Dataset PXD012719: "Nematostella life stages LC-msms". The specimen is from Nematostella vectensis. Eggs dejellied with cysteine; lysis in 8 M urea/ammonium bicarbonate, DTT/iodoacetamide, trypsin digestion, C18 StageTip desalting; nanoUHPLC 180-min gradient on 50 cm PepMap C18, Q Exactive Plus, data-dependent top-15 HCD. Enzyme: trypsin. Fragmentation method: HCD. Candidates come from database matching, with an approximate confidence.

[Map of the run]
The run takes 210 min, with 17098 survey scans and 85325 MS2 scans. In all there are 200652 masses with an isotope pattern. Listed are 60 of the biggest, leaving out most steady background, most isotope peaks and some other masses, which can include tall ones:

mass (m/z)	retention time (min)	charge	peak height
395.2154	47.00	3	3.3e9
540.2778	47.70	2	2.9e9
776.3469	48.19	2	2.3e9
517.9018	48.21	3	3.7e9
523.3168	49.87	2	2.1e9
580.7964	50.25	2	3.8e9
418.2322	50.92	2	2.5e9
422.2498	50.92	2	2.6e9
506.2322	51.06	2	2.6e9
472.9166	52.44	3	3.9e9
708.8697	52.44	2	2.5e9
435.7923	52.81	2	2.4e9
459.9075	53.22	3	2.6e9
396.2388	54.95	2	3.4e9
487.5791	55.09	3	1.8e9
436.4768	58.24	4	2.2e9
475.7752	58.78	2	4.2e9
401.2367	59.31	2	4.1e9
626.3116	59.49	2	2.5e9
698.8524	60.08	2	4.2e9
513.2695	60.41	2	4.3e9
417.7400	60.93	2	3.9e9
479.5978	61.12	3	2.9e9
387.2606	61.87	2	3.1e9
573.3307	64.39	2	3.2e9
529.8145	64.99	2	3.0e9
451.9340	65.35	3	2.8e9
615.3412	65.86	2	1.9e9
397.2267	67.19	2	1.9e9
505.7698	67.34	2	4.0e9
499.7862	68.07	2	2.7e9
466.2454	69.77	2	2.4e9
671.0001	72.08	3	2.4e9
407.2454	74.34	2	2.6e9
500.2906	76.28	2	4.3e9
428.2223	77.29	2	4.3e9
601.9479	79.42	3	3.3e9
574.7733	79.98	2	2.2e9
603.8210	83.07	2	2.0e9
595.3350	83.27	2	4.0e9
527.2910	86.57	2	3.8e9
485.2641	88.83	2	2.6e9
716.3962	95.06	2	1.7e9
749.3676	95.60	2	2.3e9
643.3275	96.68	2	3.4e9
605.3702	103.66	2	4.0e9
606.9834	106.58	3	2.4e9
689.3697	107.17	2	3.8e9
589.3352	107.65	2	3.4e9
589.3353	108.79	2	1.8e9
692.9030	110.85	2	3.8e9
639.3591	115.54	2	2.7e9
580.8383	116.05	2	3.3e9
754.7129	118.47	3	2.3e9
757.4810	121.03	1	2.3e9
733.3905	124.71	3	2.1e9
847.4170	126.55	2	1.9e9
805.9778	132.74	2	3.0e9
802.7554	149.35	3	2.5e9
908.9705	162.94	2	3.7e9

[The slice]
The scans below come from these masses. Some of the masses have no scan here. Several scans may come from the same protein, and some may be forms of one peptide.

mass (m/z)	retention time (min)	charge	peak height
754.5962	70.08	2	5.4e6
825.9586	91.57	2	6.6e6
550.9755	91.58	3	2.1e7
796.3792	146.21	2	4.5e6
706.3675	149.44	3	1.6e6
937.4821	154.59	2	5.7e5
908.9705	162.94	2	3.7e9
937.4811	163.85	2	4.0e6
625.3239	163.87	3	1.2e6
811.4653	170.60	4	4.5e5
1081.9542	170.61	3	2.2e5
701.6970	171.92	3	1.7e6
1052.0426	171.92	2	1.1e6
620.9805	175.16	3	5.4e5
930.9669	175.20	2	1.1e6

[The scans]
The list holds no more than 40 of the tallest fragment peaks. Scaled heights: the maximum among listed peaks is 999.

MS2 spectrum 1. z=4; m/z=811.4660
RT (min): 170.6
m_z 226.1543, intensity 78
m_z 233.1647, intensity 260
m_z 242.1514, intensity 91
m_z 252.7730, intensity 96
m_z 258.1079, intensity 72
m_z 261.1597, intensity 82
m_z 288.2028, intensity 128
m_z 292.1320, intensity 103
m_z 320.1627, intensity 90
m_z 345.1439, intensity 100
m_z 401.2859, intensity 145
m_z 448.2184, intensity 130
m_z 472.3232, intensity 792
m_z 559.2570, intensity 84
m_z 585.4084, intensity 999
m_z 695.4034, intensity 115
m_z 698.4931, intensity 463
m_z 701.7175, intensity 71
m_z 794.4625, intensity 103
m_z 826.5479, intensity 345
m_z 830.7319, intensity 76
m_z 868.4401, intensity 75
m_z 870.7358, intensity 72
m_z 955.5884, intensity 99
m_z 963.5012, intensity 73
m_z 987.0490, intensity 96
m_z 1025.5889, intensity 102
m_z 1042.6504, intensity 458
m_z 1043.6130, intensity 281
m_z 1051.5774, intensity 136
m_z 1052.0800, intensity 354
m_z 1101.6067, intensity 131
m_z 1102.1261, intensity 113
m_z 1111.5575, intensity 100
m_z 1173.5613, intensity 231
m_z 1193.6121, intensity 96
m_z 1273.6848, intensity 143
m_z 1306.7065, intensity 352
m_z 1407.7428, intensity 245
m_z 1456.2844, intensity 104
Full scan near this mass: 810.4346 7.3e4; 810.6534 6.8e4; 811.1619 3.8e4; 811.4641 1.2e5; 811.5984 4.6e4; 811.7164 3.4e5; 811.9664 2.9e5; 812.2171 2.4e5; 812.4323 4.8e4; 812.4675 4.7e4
Best candidate: LFGQELKFTEITPKIVQEVSEQLIALLR (confidence 90%)
Peak labels: {"y5": 585.4084, "y4": 472.3232, "y6": 698.4931, "b11": 1306.7065, "y7": 826.5479, "a2": 233.1647, "b12": 1407.7428, "y3": 401.2859, "b18^2": 1051.5774, "y2": 288.2028, "int. PKIVQE": 695.4034, "y9-NH3": 1025.5889, "y8": 955.5884, "b10": 1193.6121, "b17^2": 987.0490, "int. QL": 242.1514, "b2": 261.1597, "int. PK": 226.1543, "int. QE": 258.1079}

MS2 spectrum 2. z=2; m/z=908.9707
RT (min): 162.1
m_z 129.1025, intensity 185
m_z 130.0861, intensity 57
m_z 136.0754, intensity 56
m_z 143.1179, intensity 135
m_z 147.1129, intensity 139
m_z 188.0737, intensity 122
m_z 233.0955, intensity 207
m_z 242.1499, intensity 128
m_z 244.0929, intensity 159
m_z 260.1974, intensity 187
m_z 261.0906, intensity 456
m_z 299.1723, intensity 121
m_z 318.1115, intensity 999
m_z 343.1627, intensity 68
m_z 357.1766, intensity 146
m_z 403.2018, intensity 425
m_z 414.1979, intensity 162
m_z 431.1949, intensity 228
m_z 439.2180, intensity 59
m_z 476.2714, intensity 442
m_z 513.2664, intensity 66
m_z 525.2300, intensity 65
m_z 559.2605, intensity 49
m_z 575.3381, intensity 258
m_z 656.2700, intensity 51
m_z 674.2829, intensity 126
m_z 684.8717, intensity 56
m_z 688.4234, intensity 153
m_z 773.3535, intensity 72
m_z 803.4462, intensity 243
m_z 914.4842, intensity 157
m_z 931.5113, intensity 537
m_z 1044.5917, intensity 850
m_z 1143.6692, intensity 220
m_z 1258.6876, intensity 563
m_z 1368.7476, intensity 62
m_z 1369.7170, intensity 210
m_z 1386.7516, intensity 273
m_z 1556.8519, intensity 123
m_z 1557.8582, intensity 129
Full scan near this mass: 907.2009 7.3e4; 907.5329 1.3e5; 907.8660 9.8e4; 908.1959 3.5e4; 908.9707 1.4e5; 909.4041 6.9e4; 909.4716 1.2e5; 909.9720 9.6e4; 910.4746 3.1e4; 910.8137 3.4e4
Best candidate: MEGLQDVIQDIVSEIK (confidence 99%)
Peak labels: {"b3": 318.1115, "y9": 1044.5917, "y11": 1258.6876, "y8": 931.5113, "b2": 261.0906, "y4": 476.2714, "a4": 403.2018, "y12": 1386.7516, "y5": 575.3381, "y7": 803.4462, "b4": 431.1949, "y10": 1143.6692, "y12-NH3": 1369.7170, "a2": 233.0955, "y2": 260.1974, "y1-H2O": 129.1025, "int. GLQD": 414.1979, "int. QD": 244.0929, "y8-NH3": 914.4842, "y6": 688.4234, "int. LQD": 357.1766, "y1": 147.1129, "y14 M+1": 1557.8582, "int. LQ": 242.1499, "b6": 674.2829, "y14": 1556.8519, "int. GLQ": 299.1723, "b7": 773.3535, "int. QDV": 343.1627, "y12-H2O": 1368.7476, "y1-NH3": 130.0861, "y12-H2O^2": 684.8717, "b6-H2O": 656.2700, "b5": 559.2605}

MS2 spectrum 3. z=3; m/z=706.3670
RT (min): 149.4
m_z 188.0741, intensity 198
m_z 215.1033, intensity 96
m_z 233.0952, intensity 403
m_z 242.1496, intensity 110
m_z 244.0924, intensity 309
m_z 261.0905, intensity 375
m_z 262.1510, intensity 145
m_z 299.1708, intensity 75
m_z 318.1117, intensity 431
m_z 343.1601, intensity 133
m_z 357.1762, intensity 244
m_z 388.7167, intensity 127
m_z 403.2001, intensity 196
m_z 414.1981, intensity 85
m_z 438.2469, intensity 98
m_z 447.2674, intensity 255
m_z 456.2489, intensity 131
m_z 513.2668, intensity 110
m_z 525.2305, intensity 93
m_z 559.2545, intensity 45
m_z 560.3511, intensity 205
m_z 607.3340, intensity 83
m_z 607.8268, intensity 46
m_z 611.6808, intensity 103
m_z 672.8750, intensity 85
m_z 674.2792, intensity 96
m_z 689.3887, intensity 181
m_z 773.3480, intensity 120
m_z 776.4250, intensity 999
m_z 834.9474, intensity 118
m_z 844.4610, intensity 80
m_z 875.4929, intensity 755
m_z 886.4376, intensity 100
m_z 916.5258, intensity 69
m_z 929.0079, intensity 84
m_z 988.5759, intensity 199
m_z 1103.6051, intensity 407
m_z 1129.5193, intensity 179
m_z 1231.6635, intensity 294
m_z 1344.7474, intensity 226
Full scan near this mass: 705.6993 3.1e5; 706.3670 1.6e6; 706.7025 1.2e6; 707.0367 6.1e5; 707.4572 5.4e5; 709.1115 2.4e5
Relative to scan 2, the neutral mass is about 300.15 Da heavier. Recurring here: that scan's b2, b3, b5, b6 and b7. Shifted by that mass: scan 2's y1 to 447.2674 (y3 here), y2 to 560.3511 (y4 here), y4 to 776.4250 (y6 here), y5 to 875.4929 (y7 here), y6 to 988.5759 (y8 here).
Best candidate: MEGLQDVIQDIVSEIK(cam)SR (confidence 90%)
Peak labels: {"y6": 776.4250, "y7": 875.4929, "b3": 318.1117, "y9": 1103.6051, "a2": 233.0952, "b2": 261.0905, "int. QD": 244.0924, "y10": 1231.6635, "y3": 447.2674, "int. LQD": 357.1762, "y11": 1344.7474, "y4": 560.3511, "y8": 988.5759, "y5": 689.3887, "b10": 1129.5193, "y2": 262.1510, "int. QDV": 343.1601, "y6^2": 388.7167, "b7": 773.3480, "y14-H2O^2": 834.9474, "int. LQ": 242.1496, "b8": 886.4376, "y7^2": 438.2469, "b6": 674.2792, "int. DV": 215.1033, "y11^2": 672.8750, "int. GLQD": 414.1981, "y16^2": 929.0079, "y10-H2O^2": 607.3340, "int. GLQ": 299.1708, "y10-NH3^2": 607.8268, "b5": 559.2545}

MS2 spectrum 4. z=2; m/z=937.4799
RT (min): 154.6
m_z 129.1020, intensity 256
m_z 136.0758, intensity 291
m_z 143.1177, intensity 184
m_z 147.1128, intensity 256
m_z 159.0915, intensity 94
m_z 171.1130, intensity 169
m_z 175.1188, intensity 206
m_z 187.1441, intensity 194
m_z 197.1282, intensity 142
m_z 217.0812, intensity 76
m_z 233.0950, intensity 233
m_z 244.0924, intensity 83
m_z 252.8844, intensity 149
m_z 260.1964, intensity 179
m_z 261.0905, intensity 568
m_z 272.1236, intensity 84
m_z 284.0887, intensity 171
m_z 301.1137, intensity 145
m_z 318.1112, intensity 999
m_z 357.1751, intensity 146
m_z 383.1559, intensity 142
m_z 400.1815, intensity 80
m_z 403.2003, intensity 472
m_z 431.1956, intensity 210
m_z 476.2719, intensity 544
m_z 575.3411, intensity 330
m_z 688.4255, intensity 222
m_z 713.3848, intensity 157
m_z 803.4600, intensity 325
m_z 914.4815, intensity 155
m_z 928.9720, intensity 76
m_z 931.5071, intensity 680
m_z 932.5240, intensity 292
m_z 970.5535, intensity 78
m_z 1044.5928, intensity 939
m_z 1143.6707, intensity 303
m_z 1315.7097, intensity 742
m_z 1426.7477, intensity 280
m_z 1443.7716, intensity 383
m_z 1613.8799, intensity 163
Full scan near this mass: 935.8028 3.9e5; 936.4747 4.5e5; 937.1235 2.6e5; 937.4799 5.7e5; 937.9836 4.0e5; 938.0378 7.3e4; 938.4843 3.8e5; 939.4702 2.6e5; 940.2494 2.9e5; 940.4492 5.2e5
Against scan 2, this peptide measures about 57.02 Da heavier. Shared peaks include that scan's y2, y4, y5, y6, y7, y8, y9 and y10. Shifted by that mass: that scan's y11 to 1315.7097, y12 to 1443.7716, y14 to 1613.8799.
Best candidate: MEGLQD(cam)VIQDIVSEIK (confidence 90%)
Peak labels: {"b3": 318.1112, "y9": 1044.5928, "y11": 1315.7097, "y8": 931.5071, "b2": 261.0905, "y4": 476.2719, "a4": 403.2003, "y12": 1443.7716, "y5": 575.3411, "y7": 803.4600, "y10": 1143.6707, "y12-NH3": 1426.7477, "y1": 147.1128, "y1-H2O": 129.1020, "a2": 233.0950, "y6": 688.4255, "b4": 431.1956, "int. GL-CO": 143.1177, "y2": 260.1964, "int. GL": 171.1130, "y14": 1613.8799, "y12-H2O^2": 713.3848, "y8-NH3": 914.4815, "int. IQD": 357.1751, "int. QD(cam)": 301.1137, "int. D(cam)V": 272.1236, "int. QD": 244.0924, "int. QD(cam)V": 400.1815, "prec-NH3^2": 928.9720, "int. SE": 217.0812}

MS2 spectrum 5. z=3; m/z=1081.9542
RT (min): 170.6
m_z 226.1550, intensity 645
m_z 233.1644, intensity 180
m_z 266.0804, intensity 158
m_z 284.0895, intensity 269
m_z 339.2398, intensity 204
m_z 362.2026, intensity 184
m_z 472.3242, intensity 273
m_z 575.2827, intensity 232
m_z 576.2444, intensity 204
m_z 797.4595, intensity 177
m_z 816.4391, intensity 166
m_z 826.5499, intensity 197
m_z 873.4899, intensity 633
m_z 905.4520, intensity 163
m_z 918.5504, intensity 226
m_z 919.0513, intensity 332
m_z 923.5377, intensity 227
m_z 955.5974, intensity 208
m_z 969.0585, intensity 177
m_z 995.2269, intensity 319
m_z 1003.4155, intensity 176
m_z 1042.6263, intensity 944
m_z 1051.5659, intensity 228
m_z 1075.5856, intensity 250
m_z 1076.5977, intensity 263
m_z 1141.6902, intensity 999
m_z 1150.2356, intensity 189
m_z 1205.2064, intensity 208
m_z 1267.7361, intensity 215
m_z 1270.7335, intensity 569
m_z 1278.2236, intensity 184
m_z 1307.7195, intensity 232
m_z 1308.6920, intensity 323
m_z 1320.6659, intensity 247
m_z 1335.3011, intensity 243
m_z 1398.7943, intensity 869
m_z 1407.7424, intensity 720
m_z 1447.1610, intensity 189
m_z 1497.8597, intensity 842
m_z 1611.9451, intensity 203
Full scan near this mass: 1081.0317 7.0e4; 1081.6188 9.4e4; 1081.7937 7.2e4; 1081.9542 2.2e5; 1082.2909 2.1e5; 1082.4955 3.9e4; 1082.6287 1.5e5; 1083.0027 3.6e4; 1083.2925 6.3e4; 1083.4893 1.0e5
Best candidate: LFGQELKFTEITPKIVQEVSEQLIALLR selected as M+1 (confidence 90%)
Peak labels: {"y10": 1141.6902, "y9": 1042.6263, "y12": 1398.7943, "y13": 1497.8597, "b12": 1407.7424, "int. PK": 226.1550, "b15^2": 873.4899, "y11": 1270.7335, "y16^2 M+1": 919.0513, "y4": 472.3242, "b5": 575.2827, "b18^2": 1051.5659, "y16^2": 918.5504, "y8": 955.5974, "y21-H2O^2": 1205.2064, "int. PKI": 339.2398, "y7": 826.5499, "y22^2": 1278.2236, "a2": 233.1644, "y14-NH3^2": 797.4595, "y17^2": 969.0585}

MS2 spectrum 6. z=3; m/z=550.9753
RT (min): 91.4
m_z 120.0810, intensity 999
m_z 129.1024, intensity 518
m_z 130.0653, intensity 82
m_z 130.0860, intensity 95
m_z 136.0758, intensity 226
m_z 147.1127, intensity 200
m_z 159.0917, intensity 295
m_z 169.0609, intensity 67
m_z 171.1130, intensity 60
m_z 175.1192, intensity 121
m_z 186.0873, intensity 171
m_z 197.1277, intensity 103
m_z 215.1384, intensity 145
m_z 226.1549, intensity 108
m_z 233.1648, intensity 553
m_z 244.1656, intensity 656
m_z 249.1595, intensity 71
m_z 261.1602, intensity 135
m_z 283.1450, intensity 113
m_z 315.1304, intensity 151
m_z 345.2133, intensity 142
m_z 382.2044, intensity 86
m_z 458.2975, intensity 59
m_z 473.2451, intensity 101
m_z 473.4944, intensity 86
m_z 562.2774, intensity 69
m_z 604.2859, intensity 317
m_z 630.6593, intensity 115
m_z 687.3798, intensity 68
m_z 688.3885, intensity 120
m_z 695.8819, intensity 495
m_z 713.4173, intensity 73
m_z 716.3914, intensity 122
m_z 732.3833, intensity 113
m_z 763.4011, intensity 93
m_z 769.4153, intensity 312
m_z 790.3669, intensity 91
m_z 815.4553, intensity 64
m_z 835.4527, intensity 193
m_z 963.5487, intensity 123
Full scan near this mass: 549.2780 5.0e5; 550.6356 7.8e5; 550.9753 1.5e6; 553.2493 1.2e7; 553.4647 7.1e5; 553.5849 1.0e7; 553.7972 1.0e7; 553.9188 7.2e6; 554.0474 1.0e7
Best candidate: LFGQELKFTEITPK (confidence 99%)
Peak labels: {"immonium F": 120.0810, "y2": 244.1656, "a2": 233.1648, "y1-H2O": 129.1024, "y12^2": 695.8819, "y13^2": 769.4153, "y1": 147.1127, "y7": 835.4527, "int. GQ": 186.0873, "int. GQE": 315.1304, "int. IT": 215.1384, "y3": 345.2133, "b2": 261.1602, "y6": 688.3885, "y2-H2O": 226.1549, "int. IT-H2O": 197.1277, "y1-NH3": 130.0860, "y4": 458.2975}

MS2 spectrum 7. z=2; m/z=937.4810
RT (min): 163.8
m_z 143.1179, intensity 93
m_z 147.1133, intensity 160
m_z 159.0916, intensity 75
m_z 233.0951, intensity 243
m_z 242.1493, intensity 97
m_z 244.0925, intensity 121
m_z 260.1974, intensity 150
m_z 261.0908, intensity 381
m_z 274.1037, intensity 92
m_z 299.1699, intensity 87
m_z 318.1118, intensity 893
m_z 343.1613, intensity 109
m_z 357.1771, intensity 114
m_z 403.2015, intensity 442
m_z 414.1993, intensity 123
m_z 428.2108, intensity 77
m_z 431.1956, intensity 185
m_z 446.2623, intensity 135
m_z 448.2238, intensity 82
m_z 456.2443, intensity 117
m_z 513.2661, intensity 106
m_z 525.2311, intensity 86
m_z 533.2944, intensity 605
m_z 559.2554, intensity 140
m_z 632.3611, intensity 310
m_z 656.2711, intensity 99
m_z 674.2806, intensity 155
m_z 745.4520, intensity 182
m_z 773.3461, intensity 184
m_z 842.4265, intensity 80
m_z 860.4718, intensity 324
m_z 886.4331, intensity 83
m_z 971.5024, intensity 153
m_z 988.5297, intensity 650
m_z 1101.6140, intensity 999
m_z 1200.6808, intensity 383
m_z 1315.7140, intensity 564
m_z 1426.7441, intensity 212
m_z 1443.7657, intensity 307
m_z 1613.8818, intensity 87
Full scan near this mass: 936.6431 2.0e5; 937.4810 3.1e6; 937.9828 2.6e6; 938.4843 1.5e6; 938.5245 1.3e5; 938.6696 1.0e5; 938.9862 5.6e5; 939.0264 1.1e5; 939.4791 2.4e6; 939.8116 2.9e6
Same precursor as scan 4, but 9 min later. A modification may sit on another residue here, which would move the fragments between the two sites. The peaks in common include that scan's b2, b3, b4, y1, y2, y11, y12 and y14.
Best candidate: MEGLQDVIQDIVSE(cam)IK (confidence 90%)
Peak labels: {"y9": 1101.6140, "b3": 318.1118, "y8": 988.5297, "y4": 533.2944, "y11": 1315.7140, "a4": 403.2015, "y10": 1200.6808, "b2": 261.0908, "y7": 860.4718, "y5": 632.3611, "y12": 1443.7657, "a2": 233.0951, "y12-NH3": 1426.7441, "b4": 431.1956, "b7": 773.3461, "y6": 745.4520, "y1": 147.1133, "b6": 674.2806, "y8-NH3": 971.5024, "y2": 260.1974, "b5": 559.2554, "y3": 446.2623, "int. GLQD": 414.1993, "int. QD": 244.0925, "int. LQDV": 456.2443, "int. LQD": 357.1771, "int. QDV": 343.1613, "b6-H2O": 656.2711, "int. LQ": 242.1493, "int. SE(cam)": 274.1037, "y14": 1613.8818, "int. GLQ": 299.1699, "b8": 886.4331, "int. EGLQ": 428.2108}

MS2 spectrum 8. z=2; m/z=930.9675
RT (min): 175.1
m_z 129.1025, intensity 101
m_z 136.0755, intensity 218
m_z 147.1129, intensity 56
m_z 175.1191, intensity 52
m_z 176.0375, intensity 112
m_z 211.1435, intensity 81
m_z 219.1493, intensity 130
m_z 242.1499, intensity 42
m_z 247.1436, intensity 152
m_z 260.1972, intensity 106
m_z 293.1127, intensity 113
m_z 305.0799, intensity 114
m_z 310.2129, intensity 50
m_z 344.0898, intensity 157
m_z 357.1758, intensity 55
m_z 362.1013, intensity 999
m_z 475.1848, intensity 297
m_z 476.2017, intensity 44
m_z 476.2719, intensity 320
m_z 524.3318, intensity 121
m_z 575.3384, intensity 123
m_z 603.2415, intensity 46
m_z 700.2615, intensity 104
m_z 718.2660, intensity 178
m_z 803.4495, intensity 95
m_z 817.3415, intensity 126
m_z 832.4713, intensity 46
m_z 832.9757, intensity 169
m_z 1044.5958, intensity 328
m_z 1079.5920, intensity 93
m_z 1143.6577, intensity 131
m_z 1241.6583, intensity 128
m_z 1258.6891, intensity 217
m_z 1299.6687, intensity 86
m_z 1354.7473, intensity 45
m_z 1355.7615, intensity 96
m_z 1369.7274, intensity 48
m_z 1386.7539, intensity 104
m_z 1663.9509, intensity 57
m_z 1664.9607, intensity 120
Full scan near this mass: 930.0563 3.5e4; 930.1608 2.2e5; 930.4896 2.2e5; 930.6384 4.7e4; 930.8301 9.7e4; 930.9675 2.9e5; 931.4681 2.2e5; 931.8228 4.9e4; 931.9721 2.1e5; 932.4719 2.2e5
Relative to scan 4, this peptide measures about 13.02 Da lighter. The peaks in common include scan 4's y1, y2, y4, y5, y7, y9 and y10. Shifted by that mass: that scan's b3 to 305.0799 (b2 here).
Best candidate: (fo)-M(ox)EGLQDVIQDIVSEIK (confidence 90%)
Peak labels: {"b3": 362.1013, "y9": 1044.5958, "y4": 476.2719, "b4": 475.1848, "y11": 1258.6891, "b6": 718.2660, "b3-H2O": 344.0898, "y10": 1143.6577, "y11-NH3": 1241.6583, "b7": 817.3415, "y5": 575.3384, "b2": 305.0799, "b1": 176.0375, "y2": 260.1972, "y12": 1386.7539, "b6-H2O": 700.2615, "y1-H2O": 129.1025, "y7": 803.4495, "y1": 147.1129, "int. LQD": 357.1758, "y12-NH3": 1369.7274, "b5": 603.2415, "int. LQ": 242.1499}

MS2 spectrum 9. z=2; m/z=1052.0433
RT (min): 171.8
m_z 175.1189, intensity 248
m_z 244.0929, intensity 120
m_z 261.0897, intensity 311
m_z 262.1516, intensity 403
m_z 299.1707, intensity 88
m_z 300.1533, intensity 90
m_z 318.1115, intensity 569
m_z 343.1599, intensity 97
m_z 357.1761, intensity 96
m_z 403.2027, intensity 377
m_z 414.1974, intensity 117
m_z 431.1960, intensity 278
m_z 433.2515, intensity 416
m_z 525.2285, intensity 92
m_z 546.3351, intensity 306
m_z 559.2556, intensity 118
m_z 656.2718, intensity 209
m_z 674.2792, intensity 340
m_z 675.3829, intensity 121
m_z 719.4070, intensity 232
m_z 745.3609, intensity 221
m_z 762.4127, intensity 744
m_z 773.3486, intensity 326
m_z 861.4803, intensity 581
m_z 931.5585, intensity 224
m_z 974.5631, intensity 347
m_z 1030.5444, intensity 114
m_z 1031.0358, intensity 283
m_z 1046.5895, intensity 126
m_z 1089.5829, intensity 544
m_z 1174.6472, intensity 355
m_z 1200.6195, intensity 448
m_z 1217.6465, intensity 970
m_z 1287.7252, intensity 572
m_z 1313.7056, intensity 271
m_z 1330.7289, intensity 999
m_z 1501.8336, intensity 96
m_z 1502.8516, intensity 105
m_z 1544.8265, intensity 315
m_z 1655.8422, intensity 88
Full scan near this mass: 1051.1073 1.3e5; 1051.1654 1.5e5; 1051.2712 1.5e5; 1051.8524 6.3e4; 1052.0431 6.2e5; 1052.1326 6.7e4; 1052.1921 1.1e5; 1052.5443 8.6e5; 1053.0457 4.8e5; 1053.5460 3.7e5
Compared with scan 3, the neutral mass is about 14.01 Da lighter. Shared peaks include that scan's b2, b3, b5, b6, b7 and y2. Moved by the same mass: scan 3's y3 to 433.2515, y4 to 546.3351, y5 to 675.3829, y6 to 762.4127, y7 to 861.4803.
Best candidate: MEGLQDVIQDIVSEIK(carb)SR (confidence 90%)
Peak labels: {"y11": 1330.7289, "y10": 1217.6465, "y6": 762.4127, "y7": 861.4803, "b3": 318.1115, "y9": 1089.5829, "y10-NH3": 1200.6195, "y3": 433.2515, "y2": 262.1516, "a4": 403.2027, "y8": 974.5631, "b6": 674.2792, "b7": 773.3486, "y13": 1544.8265, "b2": 261.0897, "y4": 546.3351, "b4": 431.1960, "y11-NH3": 1313.7056, "y1": 175.1189, "b6-H2O": 656.2718, "y5": 675.3829, "int. QD": 244.0929, "b5": 559.2556, "int. GLQD": 414.1974, "int. QDV": 343.1599, "int. LQD": 357.1761, "int. EGL": 300.1533, "int. GLQ": 299.1707}

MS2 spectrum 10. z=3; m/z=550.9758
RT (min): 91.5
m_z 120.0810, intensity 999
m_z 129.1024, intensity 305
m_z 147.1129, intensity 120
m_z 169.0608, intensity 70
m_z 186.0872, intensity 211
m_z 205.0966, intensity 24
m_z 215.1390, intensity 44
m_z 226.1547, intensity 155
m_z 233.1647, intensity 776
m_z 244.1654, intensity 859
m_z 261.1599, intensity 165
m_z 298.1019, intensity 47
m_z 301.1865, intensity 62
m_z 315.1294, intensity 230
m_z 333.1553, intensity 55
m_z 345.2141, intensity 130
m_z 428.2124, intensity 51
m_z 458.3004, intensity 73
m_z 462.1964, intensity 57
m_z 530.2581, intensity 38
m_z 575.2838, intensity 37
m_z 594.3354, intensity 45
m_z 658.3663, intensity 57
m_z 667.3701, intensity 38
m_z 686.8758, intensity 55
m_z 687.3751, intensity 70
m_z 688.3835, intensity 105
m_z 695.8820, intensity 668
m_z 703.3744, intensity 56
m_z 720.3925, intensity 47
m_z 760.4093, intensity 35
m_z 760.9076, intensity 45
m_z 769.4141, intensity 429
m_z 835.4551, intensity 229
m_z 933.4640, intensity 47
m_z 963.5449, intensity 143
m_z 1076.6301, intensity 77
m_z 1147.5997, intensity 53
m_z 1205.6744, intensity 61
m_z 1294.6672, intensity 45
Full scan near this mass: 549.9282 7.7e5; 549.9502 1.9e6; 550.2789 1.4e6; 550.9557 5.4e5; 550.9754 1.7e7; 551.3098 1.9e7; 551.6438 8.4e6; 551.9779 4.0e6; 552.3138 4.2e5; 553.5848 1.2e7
Same precursor as scan 6 and at about the same time. Shared peaks include scan 6's y1, y2, y3, y4, y6, y7, y12^2 and y13^2.
Best candidate: LFGQELKFTEITPK (confidence 99%)
Peak labels: {"immonium F": 120.0810, "y2": 244.1654, "a2": 233.1647, "y12^2": 695.8820, "y13^2": 769.4141, "y1-H2O": 129.1024, "int. GQE": 315.1294, "y7": 835.4551, "int. GQ": 186.0872, "b2": 261.1599, "y2-H2O": 226.1547, "y3": 345.2141, "y1": 147.1129, "y6": 688.3835, "y9": 1076.6301, "y4": 458.3004, "y12-NH3^2": 687.3751, "y10": 1205.6744, "int. FGQE": 462.1964, "y11-H2O^2": 658.3663, "int. FGQ": 333.1553, "y12-H2O^2": 686.8758, "int. GQEL": 428.2124, "y10-H2O^2": 594.3354, "y13-NH3^2": 760.9076, "int. IT": 215.1390, "y11^2": 667.3701, "b5": 575.2838, "y13-H2O^2": 760.4093, "int. FG": 205.0966}

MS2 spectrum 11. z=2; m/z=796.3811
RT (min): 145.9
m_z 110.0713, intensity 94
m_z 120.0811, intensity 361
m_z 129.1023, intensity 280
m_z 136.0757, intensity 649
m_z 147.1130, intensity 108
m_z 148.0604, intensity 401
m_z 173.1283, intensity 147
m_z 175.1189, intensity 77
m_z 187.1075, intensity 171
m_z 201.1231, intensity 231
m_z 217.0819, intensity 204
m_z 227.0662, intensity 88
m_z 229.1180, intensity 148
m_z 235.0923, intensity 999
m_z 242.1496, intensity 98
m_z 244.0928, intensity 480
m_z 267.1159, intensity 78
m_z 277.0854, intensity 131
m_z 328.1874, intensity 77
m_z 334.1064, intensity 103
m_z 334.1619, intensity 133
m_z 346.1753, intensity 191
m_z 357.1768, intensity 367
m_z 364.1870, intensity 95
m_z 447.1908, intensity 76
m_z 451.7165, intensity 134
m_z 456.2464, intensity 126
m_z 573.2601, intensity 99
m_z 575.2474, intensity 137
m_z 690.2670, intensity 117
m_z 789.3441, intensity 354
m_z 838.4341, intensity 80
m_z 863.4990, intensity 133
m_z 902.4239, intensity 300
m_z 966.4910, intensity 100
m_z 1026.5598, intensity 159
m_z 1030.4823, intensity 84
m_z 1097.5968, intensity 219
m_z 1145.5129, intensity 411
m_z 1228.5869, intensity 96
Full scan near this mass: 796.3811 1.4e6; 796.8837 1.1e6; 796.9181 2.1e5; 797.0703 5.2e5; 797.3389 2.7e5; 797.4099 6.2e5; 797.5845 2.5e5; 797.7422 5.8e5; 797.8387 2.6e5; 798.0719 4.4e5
Best candidate: M(ox)EGLQDVIQDIVSE (confidence 99%)
Peak labels: {"y2": 235.0923, "int. QD": 244.0928, "b10": 1145.5129, "y1": 148.0604, "int. LQD": 357.1768, "b7": 789.3441, "b8": 902.4239, "int. DI-CO": 201.1231, "y2-H2O": 217.0819, "int. VS": 187.1075, "int. DI": 229.1180, "b5": 575.2474, "y3": 334.1619, "b2": 277.0854, "int. LQDV": 456.2464, "b3": 334.1064, "b9-CH4SO": 966.4910, "int. LQ": 242.1496, "b9": 1030.4823, "b8-CH4SO": 838.4341, "int. DVI": 328.1874, "b4": 447.1908}

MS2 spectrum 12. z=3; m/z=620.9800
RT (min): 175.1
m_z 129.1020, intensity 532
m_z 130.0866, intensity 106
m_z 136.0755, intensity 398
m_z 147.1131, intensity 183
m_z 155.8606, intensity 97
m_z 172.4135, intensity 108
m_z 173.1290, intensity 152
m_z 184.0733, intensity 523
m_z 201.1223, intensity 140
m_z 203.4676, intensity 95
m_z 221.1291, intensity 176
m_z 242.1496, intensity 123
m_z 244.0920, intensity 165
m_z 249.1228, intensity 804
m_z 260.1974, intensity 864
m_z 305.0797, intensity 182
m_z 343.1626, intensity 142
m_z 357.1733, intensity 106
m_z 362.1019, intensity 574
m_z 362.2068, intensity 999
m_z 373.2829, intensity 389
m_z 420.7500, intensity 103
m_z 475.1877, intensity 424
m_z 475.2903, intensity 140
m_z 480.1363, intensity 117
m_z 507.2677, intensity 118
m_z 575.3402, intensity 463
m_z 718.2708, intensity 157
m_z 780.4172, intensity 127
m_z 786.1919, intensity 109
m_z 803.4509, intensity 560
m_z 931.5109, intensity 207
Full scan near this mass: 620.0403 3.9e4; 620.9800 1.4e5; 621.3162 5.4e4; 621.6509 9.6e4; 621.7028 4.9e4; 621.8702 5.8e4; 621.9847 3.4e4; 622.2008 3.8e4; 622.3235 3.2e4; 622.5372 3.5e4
Same neutral mass as scan 8, in a different charge state and at about the same time. The peaks in common include scan 8's b2, b3, b4, b6, y1, y2, y5 and y7.
Best candidate: (fo)-M(ox)EGLQDVIQDIVSEIK (confidence 90%)
Peak labels: {"y2": 260.1974, "b3": 362.1019, "y7": 803.4509, "y1-H2O": 129.1020, "y5": 575.3402, "b4": 475.1877, "y8": 931.5109, "y1": 147.1131, "b2": 305.0797, "b6": 718.2708, "int. QDV": 343.1626, "y1-NH3": 130.0866}

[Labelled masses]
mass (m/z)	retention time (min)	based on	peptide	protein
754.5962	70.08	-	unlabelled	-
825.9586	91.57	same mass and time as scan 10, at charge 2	LFGQELKFTEITPK	Vitellogenin (A7S177)
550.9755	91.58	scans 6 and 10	LFGQELKFTEITPK	Vitellogenin (A7S177)
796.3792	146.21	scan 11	M(ox)EGLQDVIQDIVSE	Vitellogenin (A7S177)
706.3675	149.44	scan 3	MEGLQDVIQDIVSEIK(cam)SR	Vitellogenin (A7S177)
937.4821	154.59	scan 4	MEGLQD(cam)VIQDIVSEIK	Vitellogenin (A7S177)
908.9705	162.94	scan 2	MEGLQDVIQDIVSEIK	Vitellogenin (A7S177)
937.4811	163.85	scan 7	MEGLQDVIQDIVSE(cam)IK	Vitellogenin (A7S177)
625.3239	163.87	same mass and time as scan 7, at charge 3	MEGLQDVIQDIVSE(cam)IK	Vitellogenin (A7S177)
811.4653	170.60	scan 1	LFGQELKFTEITPKIVQEVSEQLIALLR	Vitellogenin (A7S177)
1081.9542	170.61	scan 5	LFGQELKFTEITPKIVQEVSEQLIALLR selected as M+1	Vitellogenin (A7S177)
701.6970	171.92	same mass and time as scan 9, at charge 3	MEGLQDVIQDIVSEIK(carb)SR	Vitellogenin (A7S177)
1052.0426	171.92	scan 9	MEGLQDVIQDIVSEIK(carb)SR	Vitellogenin (A7S177)
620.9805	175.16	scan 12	(fo)-M(ox)EGLQDVIQDIVSEIK	Vitellogenin (A7S177)
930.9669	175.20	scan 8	(fo)-M(ox)EGLQDVIQDIVSEIK	Vitellogenin (A7S177)

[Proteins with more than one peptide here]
- Scans 1, 2, 3, 4, 5, 6, 7, 8, 9, 10, 11 and 12: 5 peptides of Vitellogenin (NEMVEDRAFT_v1g205229, A7S177). These scans cover residues 768-785 and 845-872 of its 1488 residues.